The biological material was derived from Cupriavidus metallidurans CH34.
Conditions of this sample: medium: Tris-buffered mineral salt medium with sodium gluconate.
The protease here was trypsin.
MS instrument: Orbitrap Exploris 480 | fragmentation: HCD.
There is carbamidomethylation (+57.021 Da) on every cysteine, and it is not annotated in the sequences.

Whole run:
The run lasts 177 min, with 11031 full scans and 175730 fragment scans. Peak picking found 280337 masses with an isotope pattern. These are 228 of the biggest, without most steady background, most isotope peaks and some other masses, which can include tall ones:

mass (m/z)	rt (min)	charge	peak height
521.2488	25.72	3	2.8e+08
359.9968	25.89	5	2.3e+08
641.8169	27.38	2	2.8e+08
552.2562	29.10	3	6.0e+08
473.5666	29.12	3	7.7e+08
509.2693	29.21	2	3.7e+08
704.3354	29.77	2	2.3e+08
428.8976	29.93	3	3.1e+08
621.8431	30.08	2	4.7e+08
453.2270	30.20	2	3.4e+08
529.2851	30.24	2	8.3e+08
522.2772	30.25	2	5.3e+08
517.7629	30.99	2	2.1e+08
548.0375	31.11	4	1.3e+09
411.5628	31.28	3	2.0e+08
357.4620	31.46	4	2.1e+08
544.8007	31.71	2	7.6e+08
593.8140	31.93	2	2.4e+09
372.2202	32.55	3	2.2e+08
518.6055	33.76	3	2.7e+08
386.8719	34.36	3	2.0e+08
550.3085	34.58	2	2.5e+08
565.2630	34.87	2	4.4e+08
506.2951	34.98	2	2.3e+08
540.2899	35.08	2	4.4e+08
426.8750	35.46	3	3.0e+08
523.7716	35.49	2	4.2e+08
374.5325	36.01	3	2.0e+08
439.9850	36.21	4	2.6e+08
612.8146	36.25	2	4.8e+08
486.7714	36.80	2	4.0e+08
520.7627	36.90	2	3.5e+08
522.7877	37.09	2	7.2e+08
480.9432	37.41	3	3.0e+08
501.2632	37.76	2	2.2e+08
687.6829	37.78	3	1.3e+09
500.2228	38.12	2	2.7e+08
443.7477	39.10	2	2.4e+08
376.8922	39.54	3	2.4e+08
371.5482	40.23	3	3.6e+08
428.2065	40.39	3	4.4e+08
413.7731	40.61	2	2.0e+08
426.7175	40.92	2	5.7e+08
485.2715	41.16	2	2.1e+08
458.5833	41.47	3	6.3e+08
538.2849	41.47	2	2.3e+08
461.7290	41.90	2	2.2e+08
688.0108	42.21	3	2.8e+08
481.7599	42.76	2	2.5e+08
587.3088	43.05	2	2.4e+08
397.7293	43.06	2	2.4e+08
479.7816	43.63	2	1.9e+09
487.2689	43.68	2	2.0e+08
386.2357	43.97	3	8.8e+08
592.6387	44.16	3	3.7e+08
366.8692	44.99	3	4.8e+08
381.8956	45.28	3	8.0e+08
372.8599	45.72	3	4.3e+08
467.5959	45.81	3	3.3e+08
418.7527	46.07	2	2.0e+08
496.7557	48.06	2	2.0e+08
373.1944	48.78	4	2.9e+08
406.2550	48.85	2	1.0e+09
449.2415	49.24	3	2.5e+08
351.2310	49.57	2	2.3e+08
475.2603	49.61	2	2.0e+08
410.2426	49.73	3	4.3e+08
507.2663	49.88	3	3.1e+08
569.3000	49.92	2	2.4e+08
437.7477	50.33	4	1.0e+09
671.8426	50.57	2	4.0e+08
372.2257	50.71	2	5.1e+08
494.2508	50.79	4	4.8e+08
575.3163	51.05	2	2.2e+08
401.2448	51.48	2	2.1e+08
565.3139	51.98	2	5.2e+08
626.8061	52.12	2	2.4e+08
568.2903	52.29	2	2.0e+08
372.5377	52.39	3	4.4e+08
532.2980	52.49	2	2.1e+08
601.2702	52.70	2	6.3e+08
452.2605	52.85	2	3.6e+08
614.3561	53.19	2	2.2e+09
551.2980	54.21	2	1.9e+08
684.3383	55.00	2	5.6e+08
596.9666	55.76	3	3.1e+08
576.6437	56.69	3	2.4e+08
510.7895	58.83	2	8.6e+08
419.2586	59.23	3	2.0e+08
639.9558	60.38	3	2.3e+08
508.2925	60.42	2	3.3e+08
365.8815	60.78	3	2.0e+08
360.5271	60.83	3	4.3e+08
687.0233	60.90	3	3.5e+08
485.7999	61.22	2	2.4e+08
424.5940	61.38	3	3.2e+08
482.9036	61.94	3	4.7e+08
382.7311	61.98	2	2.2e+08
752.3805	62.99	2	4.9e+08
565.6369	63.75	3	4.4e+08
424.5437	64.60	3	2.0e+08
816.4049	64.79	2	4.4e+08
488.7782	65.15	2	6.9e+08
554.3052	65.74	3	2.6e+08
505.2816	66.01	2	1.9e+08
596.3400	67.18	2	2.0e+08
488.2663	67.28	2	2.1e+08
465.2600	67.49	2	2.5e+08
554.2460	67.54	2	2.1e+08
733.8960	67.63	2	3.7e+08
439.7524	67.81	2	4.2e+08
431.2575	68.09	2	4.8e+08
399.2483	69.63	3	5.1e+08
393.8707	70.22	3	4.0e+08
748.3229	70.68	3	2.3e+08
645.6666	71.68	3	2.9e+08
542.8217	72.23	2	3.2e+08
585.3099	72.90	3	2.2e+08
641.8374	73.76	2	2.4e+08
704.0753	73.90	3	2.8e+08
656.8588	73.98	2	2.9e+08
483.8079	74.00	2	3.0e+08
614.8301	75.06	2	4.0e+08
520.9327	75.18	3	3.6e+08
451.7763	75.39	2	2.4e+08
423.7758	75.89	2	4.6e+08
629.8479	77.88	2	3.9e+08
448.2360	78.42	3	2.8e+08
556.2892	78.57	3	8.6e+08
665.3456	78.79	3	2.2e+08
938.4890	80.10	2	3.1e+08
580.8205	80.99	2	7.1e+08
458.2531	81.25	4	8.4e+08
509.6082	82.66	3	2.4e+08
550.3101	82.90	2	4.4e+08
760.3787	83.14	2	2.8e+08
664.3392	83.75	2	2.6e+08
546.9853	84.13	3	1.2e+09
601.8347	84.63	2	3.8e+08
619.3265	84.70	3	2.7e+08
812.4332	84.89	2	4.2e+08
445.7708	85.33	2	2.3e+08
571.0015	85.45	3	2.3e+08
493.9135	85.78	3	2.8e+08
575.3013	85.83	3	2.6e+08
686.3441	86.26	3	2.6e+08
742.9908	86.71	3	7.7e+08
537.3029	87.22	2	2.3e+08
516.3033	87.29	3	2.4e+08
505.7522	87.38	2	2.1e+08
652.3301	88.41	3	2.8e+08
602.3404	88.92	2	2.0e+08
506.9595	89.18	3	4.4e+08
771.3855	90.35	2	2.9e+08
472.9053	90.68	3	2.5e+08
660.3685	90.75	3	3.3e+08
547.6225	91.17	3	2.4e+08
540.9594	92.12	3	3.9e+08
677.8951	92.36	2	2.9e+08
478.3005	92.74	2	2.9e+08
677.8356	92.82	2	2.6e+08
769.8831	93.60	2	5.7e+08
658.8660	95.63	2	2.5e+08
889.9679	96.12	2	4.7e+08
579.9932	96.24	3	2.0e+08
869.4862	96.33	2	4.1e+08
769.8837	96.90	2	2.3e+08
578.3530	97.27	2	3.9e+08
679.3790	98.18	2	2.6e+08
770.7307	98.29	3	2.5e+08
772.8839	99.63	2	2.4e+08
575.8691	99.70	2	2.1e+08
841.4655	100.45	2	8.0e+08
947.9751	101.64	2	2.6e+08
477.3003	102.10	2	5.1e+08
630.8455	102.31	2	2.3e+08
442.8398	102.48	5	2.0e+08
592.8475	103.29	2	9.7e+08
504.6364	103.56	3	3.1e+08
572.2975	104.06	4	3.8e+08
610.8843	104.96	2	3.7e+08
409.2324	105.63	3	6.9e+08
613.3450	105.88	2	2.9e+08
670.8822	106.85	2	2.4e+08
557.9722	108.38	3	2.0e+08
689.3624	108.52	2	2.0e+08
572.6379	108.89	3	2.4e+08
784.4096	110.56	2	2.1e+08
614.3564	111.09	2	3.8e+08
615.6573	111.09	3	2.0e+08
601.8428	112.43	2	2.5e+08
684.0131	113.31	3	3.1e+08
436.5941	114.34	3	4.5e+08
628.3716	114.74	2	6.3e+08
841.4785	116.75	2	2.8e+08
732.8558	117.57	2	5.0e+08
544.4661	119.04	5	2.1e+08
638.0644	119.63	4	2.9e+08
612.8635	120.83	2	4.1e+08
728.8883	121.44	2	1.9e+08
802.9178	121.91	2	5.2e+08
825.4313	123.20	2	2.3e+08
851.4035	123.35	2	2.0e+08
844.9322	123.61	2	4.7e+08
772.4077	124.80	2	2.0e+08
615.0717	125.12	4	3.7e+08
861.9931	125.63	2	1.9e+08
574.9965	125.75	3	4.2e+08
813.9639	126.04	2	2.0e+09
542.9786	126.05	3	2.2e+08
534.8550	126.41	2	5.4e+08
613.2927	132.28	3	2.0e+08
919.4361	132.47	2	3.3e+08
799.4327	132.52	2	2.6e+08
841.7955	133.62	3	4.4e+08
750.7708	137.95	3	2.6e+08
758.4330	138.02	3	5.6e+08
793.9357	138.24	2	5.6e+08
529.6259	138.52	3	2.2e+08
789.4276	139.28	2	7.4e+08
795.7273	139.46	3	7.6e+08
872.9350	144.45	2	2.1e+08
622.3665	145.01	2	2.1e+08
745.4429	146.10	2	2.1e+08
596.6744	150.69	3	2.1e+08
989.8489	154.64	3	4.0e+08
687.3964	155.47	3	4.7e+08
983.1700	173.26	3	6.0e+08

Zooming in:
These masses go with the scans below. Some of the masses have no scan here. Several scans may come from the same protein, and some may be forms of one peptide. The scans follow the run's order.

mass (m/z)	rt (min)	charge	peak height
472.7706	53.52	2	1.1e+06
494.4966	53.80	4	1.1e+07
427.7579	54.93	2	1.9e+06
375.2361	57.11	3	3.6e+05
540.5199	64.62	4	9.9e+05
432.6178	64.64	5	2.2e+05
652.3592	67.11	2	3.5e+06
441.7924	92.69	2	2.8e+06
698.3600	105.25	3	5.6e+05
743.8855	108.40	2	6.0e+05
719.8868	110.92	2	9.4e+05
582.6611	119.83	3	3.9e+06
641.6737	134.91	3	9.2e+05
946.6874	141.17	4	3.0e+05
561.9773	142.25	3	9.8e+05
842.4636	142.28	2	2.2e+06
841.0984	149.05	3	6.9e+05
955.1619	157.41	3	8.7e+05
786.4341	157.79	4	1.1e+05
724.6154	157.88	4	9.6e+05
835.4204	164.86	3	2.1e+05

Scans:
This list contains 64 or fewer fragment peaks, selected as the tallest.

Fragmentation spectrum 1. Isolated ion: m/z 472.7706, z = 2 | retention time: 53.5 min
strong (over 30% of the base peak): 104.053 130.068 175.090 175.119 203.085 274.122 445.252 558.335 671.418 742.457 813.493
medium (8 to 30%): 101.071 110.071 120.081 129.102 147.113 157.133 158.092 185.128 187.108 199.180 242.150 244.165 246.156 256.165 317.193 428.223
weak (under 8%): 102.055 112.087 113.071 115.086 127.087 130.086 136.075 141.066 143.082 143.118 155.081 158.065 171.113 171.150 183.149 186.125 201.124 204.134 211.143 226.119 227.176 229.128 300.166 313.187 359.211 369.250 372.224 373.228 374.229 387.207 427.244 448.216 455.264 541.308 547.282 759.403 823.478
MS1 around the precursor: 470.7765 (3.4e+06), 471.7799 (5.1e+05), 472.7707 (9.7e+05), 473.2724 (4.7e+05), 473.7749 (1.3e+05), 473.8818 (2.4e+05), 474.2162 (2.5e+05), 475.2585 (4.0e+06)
Explained peaks: 101.07 (Q immonium), 104.05 (M immonium), 112.09 (R-NH3 immonium), 115.09 (internal AA-CO), 143.08 (internal AA), 157.13 (internal AL-CO), 158.09 (y1-NH3), 175.09 (a2), 175.12 (y1), 185.13 (internal AL), 199.18 (internal LL-CO), 203.09 (b2), 227.18 (internal LL), 229.13 (y2-NH3), 242.15 (internal LQ), 246.16 (y2), 256.17 (internal AAL), 274.12 (b3), 300.17 (y3-NH3), 313.19 (internal LQA), 317.19 (y3), 359.21 (a4), 369.25 (internal AALL), 387.21 (b4), 427.24 (y4-H2O), 428.22 (y4-NH3), 445.25 (y4), 541.31 (y5-NH3), 558.34 (y5), 671.42 (y6), 742.46 (y7), 813.49 (y8)
Best match: MAALLQAAR [0.99]

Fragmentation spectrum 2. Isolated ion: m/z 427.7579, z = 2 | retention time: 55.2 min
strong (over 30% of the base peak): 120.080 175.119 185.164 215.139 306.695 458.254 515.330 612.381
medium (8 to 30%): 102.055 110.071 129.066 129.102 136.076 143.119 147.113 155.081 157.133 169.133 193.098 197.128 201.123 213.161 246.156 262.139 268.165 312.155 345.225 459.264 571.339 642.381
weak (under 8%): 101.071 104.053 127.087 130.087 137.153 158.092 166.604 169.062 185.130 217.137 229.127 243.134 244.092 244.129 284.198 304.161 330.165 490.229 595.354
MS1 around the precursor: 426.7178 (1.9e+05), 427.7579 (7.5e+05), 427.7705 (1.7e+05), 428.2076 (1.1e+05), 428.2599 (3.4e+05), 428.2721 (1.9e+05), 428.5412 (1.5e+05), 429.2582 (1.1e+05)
Explained peaks: 102.06 (a1), 127.09 (internal PG-CO), 155.08 (internal PG), 158.09 (y1-NH3), 175.12 (y1), 185.16 (internal LV-CO), 213.16 (internal LV), 215.14 (a2), 229.13 (y2-NH3), 243.13 (b2), 246.16 (y2), 268.17 (internal LPG), 284.20 (internal LVA), 306.70 (y6++), 345.23 (y3), 515.33 (y5), 595.35 (y6-NH3), 612.38 (y6)
Best match: ELPGLVAR [0.85] / anything else [0.15]

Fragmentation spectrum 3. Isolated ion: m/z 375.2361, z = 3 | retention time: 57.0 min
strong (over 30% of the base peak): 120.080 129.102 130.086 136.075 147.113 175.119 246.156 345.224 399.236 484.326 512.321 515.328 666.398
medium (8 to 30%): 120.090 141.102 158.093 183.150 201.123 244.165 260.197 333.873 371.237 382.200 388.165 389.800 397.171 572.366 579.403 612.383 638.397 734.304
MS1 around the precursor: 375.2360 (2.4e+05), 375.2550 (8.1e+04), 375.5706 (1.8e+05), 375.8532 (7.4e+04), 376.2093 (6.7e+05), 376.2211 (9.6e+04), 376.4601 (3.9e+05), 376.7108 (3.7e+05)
Compared with scan 2, this peptide measures about 269.19 Da heavier. Shared peaks include that scan's y1, y2, y3, y5 and y6. Shifted by that mass: scan 2's b2 to 512.32 (b4 here).
Explained peaks: 158.09 (y1-NH3), 175.12 (y1), 246.16 (y2), 345.22 (y3), 371.24 (a3), 399.24 (b3), 484.33 (a4), 512.32 (b4), 515.33 (y5), 612.38 (y6), 638.40 (a6), 666.40 (b6)
Best match: LRELPGLVAR [0.99]

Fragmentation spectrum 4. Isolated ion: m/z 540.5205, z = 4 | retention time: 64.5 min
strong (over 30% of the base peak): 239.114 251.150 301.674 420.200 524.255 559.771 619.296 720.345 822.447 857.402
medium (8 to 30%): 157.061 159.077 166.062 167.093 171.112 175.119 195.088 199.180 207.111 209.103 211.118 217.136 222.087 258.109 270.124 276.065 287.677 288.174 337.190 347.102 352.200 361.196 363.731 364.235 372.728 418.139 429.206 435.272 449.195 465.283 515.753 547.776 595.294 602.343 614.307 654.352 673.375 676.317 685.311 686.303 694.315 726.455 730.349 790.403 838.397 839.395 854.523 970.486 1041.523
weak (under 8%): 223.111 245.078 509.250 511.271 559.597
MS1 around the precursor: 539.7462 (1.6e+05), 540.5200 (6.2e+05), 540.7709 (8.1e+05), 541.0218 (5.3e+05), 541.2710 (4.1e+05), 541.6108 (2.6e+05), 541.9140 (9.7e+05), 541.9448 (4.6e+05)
Explained peaks: 159.08 (internal TG), 171.11 (internal AV), 175.12 (y1), 209.10 (internal HA), 211.12 (a2), 239.11 (b2), 251.15 (internal HL), 258.11 (internal DAA), 276.07 (internal CD), 301.67 (b5++), 337.19 (b6++), 347.10 (internal CDA), 352.20 (b3), 364.24 (internal HLL), 418.14 (internal CDAA), 420.20 (y7-H2O++), 429.21 (y7++), 435.27 (internal LLHA), 449.20 (y3), 465.28 (b4), 524.26 (b9++), 547.78 (y10-H2O++), 559.77 (b10++), 595.29 (b11++), 602.34 (b5), 614.31 (y11++), 619.30 (y5), 673.38 (b6), 685.31 (y12-H2O++), 694.32 (y12++), 720.35 (y6), 790.40 (b15-H2O++), 839.40 (y7-H2O), 857.40 (y7), 970.49 (y8), 1041.52 (y9)
Best match: THLLHAVCDAALHTGLNCR [0.99]

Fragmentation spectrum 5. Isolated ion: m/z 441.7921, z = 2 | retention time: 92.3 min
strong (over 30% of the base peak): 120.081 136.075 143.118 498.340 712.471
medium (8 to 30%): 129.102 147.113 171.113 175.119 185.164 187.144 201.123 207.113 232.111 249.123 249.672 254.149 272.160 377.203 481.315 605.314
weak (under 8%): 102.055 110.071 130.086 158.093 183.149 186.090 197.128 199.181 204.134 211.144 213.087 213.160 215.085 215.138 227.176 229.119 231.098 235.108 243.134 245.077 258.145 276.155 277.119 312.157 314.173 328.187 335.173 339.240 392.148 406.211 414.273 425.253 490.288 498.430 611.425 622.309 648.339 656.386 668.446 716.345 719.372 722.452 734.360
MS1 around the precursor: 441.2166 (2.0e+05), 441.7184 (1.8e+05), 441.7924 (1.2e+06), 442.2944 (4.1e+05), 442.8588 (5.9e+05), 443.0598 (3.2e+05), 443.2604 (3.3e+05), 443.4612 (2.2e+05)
Explained peaks: 143.12 (a2), 158.09 (y1-NH3), 171.11 (b2), 175.12 (y1), 249.67 (y4++), 254.15 (b3-H2O), 272.16 (b3), 481.32 (y4-NH3), 498.34 (y4), 611.43 (y5), 712.47 (y6)
Best match: AVTLPLLR [0.95]

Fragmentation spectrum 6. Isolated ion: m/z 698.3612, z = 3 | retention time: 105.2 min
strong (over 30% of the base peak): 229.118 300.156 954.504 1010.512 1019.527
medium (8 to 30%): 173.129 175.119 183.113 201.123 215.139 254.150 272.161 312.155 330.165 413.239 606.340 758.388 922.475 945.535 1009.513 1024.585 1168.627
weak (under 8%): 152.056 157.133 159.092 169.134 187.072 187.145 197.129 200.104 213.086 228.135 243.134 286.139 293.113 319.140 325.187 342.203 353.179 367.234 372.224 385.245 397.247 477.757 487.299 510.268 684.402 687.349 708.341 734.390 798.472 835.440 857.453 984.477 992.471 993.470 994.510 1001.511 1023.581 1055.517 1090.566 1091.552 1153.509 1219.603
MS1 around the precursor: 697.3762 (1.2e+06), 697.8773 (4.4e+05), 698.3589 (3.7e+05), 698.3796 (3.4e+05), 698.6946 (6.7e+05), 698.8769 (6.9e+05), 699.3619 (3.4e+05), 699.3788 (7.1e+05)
Explained peaks: 175.12 (y1), 187.07 (b2), 228.14 (internal IGG), 272.16 (a3), 286.14 (internal PST), 300.16 (b3), 342.20 (internal DLI), 385.25 (a4), 413.24 (b4), 510.27 (y9++), 606.34 (y5), 734.39 (y6), 835.44 (y7), 922.48 (y8), 1001.51 (y9-H2O), 1019.53 (y9), 1090.57 (y10), 1219.60 (y11)
Best match: ADLIIGGAYEAPSTQGFQVR [0.99]
Likely co-fragmented peptide: VETLPVATYFTR, 2+, precursor 698.88. Ions: 229.12 (b2), 330.17 (b3), 687.35 (y5), 758.39 (y6), 857.45 (y7), 954.50 (y8)

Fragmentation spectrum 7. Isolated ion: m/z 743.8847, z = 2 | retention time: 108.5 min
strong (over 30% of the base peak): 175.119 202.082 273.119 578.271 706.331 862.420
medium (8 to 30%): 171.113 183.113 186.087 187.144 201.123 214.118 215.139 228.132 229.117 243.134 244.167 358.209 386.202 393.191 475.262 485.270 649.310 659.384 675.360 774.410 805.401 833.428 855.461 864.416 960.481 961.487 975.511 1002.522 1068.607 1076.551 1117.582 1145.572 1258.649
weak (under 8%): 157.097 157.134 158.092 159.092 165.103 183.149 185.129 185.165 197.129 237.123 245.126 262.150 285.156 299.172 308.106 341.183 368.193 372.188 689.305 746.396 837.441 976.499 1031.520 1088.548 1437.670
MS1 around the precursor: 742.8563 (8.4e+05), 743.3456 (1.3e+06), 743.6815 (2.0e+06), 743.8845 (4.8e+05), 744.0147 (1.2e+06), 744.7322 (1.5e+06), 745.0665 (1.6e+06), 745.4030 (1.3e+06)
Explained peaks: 158.09 (y1-NH3), 159.09 (W immonium), 175.12 (y1), 201.12 (a2), 229.12 (b2), 475.26 (y4), 659.38 (y6), 774.41 (y7), 960.48 (y8), 1031.52 (y9), 1088.55 (y10), 1145.57 (y11), 1258.65 (y12)
Best match: EVLGGAWDALVSNR [0.98]
Likely co-fragmented peptide: AGLKPSDVSFIGVGASAGAVAAMR, 3+, precursor 744.73. Ions: 675.36 (y7), 746.40 (y8), 833.43 (y9), 855.46 (b9), 961.49 (y11), 1002.52 (b10), 1117.58 (y13)

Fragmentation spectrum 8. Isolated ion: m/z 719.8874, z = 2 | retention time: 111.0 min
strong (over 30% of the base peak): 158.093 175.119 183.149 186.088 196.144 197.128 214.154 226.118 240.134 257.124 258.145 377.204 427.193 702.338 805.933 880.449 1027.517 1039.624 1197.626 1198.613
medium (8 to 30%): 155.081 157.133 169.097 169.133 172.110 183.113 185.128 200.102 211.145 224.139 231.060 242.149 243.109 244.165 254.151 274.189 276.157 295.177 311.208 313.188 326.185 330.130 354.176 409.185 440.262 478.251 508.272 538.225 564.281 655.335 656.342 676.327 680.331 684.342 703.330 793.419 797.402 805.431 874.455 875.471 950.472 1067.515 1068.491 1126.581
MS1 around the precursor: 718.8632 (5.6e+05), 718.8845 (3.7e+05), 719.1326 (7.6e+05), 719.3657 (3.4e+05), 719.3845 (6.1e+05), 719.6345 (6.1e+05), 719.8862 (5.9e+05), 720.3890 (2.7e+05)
Explained peaks: 158.09 (y1-NH3), 175.12 (y1), 214.15 (a2), 224.14 (b2-H2O), 242.15 (b2), 274.19 (y2), 295.18 (b3-H2O), 313.19 (b3), 680.33 (y5), 793.42 (y6), 880.45 (y7), 1027.52 (y8), 1126.58 (y9), 1197.63 (y10)
Best match: QIAVFSLYNEVR [0.99]

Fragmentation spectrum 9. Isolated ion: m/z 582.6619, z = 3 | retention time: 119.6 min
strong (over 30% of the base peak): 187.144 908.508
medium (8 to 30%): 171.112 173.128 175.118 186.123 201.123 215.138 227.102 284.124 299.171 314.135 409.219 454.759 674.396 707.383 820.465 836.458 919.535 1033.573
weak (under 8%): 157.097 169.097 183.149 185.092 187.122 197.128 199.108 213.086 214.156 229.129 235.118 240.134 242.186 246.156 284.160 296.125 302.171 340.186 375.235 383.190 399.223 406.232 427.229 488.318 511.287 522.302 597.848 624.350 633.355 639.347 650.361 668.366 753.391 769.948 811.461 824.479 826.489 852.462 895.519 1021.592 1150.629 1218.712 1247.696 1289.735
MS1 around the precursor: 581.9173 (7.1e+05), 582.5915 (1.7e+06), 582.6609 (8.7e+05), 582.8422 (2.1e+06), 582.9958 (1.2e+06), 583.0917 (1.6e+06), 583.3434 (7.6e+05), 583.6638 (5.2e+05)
Explained peaks: 171.11 (b2), 175.12 (y1), 296.13 (internal SPE-H2O), 299.17 (b3), 314.14 (internal SPE), 340.19 (internal PEI), 375.24 (y3), 406.23 (y6++), 454.76 (y7++), 488.32 (y4), 624.35 (y10++), 674.40 (y5), 811.46 (y6), 836.46 (y14-NH3++), 908.51 (y7), 1021.59 (y8), 1150.63 (y9), 1247.70 (y10)
Best match: GLQLSPEIPHWLVTR [0.99]

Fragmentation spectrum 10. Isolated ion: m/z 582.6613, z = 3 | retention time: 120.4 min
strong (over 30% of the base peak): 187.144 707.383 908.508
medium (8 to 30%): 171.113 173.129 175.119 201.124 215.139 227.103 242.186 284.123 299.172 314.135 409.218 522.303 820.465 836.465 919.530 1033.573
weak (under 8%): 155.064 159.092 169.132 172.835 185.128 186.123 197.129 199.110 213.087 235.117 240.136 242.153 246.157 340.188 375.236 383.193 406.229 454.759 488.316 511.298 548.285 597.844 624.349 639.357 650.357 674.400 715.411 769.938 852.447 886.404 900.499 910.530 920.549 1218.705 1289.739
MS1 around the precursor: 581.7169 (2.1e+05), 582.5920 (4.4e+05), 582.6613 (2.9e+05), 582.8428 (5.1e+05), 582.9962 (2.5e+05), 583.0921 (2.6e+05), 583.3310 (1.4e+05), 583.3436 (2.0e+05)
The same precursor as scan 9. The peaks in common include that scan's y1, y3, y4, y5, y6++, y7, y7++ and y10++.
Explained peaks: 159.09 (W immonium), 171.11 (b2), 175.12 (y1), 299.17 (b3), 314.14 (internal SPE), 340.19 (internal PEI), 375.24 (y3), 406.23 (y6++), 454.76 (y7++), 488.32 (y4), 511.30 (y8++), 624.35 (y10++), 674.40 (y5), 820.47 (b8-H2O), 836.47 (y14-NH3++), 908.51 (y7)
Best match: GLQLSPEIPHWLVTR [0.99]

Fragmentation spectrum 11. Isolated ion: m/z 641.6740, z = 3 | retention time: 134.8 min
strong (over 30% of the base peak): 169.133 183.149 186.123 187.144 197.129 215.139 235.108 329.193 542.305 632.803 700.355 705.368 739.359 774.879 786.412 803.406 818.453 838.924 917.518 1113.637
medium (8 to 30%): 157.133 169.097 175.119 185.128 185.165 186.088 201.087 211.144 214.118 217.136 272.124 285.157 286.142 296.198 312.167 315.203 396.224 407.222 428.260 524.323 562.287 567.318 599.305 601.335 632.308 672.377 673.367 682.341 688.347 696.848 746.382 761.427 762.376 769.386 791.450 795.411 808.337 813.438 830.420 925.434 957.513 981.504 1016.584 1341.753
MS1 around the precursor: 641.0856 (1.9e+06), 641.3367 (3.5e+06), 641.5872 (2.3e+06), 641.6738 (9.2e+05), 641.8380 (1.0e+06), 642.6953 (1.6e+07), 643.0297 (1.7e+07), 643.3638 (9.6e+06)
Explained peaks: 157.13 (a2), 175.12 (y1), 185.13 (b2), 329.19 (y3-H2O), 562.29 (y5), 762.38 (y7), 925.43 (y8)
Best match: ALLPVIQDFYAENTATR selected as M+1 [0.70] / anything else [0.30]

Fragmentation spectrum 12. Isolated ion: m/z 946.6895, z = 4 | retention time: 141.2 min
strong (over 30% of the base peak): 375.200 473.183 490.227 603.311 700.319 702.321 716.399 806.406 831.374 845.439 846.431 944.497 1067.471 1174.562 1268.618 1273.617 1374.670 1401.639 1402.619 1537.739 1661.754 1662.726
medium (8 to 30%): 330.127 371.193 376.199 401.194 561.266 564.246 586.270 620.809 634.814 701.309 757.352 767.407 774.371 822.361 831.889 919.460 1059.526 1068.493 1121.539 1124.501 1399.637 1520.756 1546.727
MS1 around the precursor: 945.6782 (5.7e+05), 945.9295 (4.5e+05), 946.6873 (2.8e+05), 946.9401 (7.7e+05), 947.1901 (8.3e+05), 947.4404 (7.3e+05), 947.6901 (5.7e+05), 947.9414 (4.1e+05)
Explained peaks: 375.20 (y3), 473.18 (internal PSCQ), 490.23 (y4), 561.27 (b10++), 586.27 (internal PSCQI), 603.31 (y5), 634.81 (b11++), 700.32 (b12++), 716.40 (y6), 806.41 (b7), 822.36 (b14-H2O++), 831.37 (b14++), 845.44 (y7), 919.46 (b8), 944.50 (y8), 1059.53 (y9), 1067.47 (b18++), 1121.54 (b10), 1174.56 (y10), 1268.62 (b11), 1273.62 (y11), 1374.67 (y12), 1399.64 (b12), 1537.74 (y13), 1546.73 (b13), 1661.75 (b14)
Best match: YLSPHHALSDFMFDPSCQIYTVDDVELLDEAR [0.99]

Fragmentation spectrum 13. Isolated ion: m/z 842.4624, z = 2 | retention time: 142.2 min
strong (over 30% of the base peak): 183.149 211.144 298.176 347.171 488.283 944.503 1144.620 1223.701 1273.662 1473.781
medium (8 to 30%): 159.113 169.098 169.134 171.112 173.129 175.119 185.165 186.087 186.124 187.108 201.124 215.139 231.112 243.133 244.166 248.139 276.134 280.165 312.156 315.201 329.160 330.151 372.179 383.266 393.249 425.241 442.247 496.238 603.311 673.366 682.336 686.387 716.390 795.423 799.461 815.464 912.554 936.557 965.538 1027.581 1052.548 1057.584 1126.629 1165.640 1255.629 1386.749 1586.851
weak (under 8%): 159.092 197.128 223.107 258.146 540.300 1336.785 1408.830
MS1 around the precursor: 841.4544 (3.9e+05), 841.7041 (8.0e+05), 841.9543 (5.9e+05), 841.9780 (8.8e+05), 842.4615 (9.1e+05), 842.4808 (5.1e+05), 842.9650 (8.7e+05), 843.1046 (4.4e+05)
Explained peaks: 173.13 (internal LS-CO), 175.12 (y1), 183.15 (a2), 201.12 (internal LS), 211.14 (b2), 215.14 (internal LE-CO), 243.13 (internal LE), 280.17 (b3-H2O), 298.18 (b3), 393.25 (b4-H2O), 488.28 (y4), 540.30 (b5), 603.31 (y5), 716.39 (y6), 815.46 (y7), 944.50 (y8), 1057.58 (y9), 1144.62 (y10), 1273.66 (y11), 1386.75 (y12), 1473.78 (y13), 1586.85 (y14)
Best match: PLSLESLEVLDAIER [0.99]

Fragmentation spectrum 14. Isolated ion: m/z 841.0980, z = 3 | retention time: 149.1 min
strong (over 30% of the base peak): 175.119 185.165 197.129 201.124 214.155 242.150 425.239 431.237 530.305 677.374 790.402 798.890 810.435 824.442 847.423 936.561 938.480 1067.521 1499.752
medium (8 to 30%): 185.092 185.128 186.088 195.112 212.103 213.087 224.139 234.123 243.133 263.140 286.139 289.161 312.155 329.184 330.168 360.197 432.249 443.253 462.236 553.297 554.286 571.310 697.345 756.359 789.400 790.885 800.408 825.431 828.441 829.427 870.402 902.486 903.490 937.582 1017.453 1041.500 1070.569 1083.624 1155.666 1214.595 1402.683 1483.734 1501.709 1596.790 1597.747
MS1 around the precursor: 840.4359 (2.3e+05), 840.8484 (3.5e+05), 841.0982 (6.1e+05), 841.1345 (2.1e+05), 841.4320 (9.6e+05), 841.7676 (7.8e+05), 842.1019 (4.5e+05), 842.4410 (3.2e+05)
Explained peaks: 175.12 (y1), 185.09 (internal SP), 186.09 (internal AN), 195.11 (internal PP), 201.12 (internal LS), 214.16 (a2), 224.14 (b2-H2O), 242.15 (b2), 243.13 (internal LE), 286.14 (internal PST), 289.16 (y2), 312.16 (b3-NH3), 329.18 (b3), 330.17 (internal SLE), 360.20 (y3), 425.24 (b4-NH3), 431.24 (y4), 443.25 (internal LSLE), 530.31 (y5), 553.30 (b5-H2O), 554.29 (b5-NH3), 571.31 (b5), 677.37 (y6), 798.89 (y14++), 810.44 (b8-H2O), 824.44 (y7), 828.44 (b8), 847.42 (y15++), 938.48 (y8), 1067.52 (y9), 1214.60 (y10), 1402.68 (y12), 1499.75 (y13), 1596.79 (y14)
Best match: QLSLELGSPPPSTFENFFVAANR [0.99]

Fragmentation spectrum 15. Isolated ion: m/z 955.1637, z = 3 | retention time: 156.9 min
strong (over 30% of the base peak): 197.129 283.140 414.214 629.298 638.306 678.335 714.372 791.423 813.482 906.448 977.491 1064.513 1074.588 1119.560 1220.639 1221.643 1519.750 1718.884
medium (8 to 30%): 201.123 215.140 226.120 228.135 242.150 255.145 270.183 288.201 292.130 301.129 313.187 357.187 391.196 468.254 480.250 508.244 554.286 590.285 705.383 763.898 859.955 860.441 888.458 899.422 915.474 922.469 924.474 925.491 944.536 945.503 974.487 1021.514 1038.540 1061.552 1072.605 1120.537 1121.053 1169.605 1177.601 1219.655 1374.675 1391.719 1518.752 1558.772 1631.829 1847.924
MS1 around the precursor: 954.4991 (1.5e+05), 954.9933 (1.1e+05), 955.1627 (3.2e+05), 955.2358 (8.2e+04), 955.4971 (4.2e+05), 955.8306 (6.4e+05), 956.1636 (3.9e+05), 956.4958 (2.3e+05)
Explained peaks: 357.19 (b3), 414.21 (b4), 813.48 (y8), 859.96 (y16++), 915.47 (y17-H2O++), 924.47 (y17++), 944.54 (y9), 1119.56 (y20++), 1518.75 (y14), 1519.75 (y14 M+1), 1631.83 (y15), 1718.88 (y16), 1847.92 (y17)
Best match: LGWGLVYQVESLSDEDKMAALLQAAR [0.90]
Likely co-fragmented peptide: KFNEAAGNLNNTVVLTISADLPFAMGR, 3+, precursor 955.16. Ions: 791.42 (y7), 906.45 (y8), 977.49 (y9), 1177.60 (y11)

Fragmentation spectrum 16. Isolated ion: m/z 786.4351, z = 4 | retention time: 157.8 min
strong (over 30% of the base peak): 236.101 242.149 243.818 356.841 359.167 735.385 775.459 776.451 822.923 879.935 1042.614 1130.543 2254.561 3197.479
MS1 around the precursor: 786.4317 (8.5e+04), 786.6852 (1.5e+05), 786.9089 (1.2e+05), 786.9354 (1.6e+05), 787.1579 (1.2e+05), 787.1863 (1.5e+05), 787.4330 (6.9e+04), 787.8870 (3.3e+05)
Explained peaks: 242.15 (b3), 775.46 (y7), 1042.61 (y10)
Best match: ALGAMPFVFAVAAHHPLAAVEGPLTTIEIAK [0.60] / anything else [0.40]

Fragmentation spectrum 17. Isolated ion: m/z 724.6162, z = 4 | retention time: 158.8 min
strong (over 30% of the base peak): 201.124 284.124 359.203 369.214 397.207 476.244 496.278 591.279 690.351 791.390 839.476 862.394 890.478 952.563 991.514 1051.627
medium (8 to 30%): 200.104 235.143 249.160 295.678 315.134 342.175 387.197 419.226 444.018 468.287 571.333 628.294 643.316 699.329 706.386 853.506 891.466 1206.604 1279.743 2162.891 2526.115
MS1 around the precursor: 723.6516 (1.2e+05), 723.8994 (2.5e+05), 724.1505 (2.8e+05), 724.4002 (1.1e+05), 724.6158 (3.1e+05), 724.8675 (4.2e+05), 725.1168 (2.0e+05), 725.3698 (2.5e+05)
Explained peaks: 200.10 (b3), 315.13 (b4), 387.20 (y8-H2O++), 419.23 (y4), 476.24 (y5), 591.28 (y6), 628.29 (b7), 690.35 (y7), 699.33 (b8), 791.39 (y8), 862.39 (b9), 991.51 (y10)
Best match: AAGDAIEAYIAQMGLSATGLTVTVDGSQGK [0.90]

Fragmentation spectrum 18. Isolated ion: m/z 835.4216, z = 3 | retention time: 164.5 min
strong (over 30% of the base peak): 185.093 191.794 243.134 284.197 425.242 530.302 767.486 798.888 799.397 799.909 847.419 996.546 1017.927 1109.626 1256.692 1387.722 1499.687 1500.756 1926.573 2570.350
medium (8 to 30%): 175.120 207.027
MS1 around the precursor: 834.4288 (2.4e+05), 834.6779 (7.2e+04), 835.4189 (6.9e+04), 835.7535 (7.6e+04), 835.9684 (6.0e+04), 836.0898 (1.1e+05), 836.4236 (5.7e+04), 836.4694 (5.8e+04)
Relative to scan 14, this peptide measures about 17.03 Da lighter. The peaks in common include that scan's y1, y5, y14++ and y15++.
Explained peaks: 175.12 (y1), 425.24 (b4), 530.30 (y5), 798.89 (y14++), 847.42 (y15++)
Best match: (pyro)-QLSLELGSPPPSTFENFFVAANR [0.60] / anything else [0.40]

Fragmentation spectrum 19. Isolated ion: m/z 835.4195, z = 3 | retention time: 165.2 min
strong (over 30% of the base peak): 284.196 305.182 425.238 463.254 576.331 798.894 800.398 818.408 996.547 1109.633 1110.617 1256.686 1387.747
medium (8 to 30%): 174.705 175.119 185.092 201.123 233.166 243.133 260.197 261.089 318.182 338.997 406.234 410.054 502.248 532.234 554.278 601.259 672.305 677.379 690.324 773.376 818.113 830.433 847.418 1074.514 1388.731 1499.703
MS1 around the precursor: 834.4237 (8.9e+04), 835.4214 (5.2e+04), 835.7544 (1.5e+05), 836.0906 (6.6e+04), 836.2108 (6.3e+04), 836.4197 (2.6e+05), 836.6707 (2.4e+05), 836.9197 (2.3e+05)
Relative to scan 14, the neutral mass is about 17.04 Da lighter. The peaks in common include that scan's y1, y6, y14++ and y15++. Shifted by that mass: that scan's b5 to 554.28.
Explained peaks: 175.12 (y1), 425.24 (b4), 554.28 (b5), 677.38 (y6), 798.89 (y14++), 847.42 (y15++), 1499.70 (y13)
Best match: (pyro)-QLSLELGSPPPSTFENFFVAANR [0.90]

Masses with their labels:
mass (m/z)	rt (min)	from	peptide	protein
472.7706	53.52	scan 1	MAALLQAAR	hda
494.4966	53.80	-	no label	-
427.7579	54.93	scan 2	ELPGLVAR	hda
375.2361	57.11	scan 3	LRELPGLVAR	hda
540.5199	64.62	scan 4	THLLHAVCDAALHTGLNCR	hda
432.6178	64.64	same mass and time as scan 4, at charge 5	THLLHAVCDAALHTGLNCR	hda
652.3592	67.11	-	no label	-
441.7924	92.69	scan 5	AVTLPLLR	hda
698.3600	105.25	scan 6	ADLIIGGAYEAPSTQGFQVR	DNA-binding transcriptional regulator (LysR-type) (Q1LK69)
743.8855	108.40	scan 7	EVLGGAWDALVSNR	DNA-binding transcriptional regulator (LysR-type) (Q1LK69)
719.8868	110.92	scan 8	QIAVFSLYNEVR	hda
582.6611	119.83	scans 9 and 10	GLQLSPEIPHWLVTR	hda
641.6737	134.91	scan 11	ALLPVIQDFYAENTATR selected as M+1 (uncertain)	DNA-binding transcriptional regulator (LysR-type) (Q1LK69), if the peptide is right
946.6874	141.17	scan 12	YLSPHHALSDFMFDPSCQIYTVDDVELLDEAR	hda
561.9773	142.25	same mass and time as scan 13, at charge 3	PLSLESLEVLDAIER	DNA-binding transcriptional regulator (LysR-type) (Q1LK69)
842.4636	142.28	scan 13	PLSLESLEVLDAIER	DNA-binding transcriptional regulator (LysR-type) (Q1LK69)
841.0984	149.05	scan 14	QLSLELGSPPPSTFENFFVAANR	hda
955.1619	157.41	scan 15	LGWGLVYQVESLSDEDKMAALLQAAR	hda
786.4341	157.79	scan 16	ALGAMPFVFAVAAHHPLAAVEGPLTTIEIAK (uncertain)	DNA-binding transcriptional regulator (LysR-type) (Q1LK69), if the peptide is right
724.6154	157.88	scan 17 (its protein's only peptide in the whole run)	AAGDAIEAYIAQMGLSATGLTVTVDGSQGK	Potassium binding protein Kbp (Q1LPX3) (rests on one peptide)
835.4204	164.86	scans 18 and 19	(pyro)-QLSLELGSPPPSTFENFFVAANR	hda

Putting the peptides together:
- Scans 1, 2, 3, 4, 5, 8, 9, 10, 12, 14, 15 and 19: 10 peptides of ATPase regulatory factor involved in DnaA inactivation (hda, Q1LJ91). These scans cover residues 7-29, 35-44, 63-125, 153-178, 181-195 and 220-227 of its 235 residues. Scan 18 may belong here too.
- Scans 6, 7 and 13: 3 peptides of DNA-binding transcriptional regulator (LysR-type) (Rmet_2580, Q1LK69). These scans cover residues 33-47 and 160-193 of its 342 residues. Scans 11 and 16 may belong here too.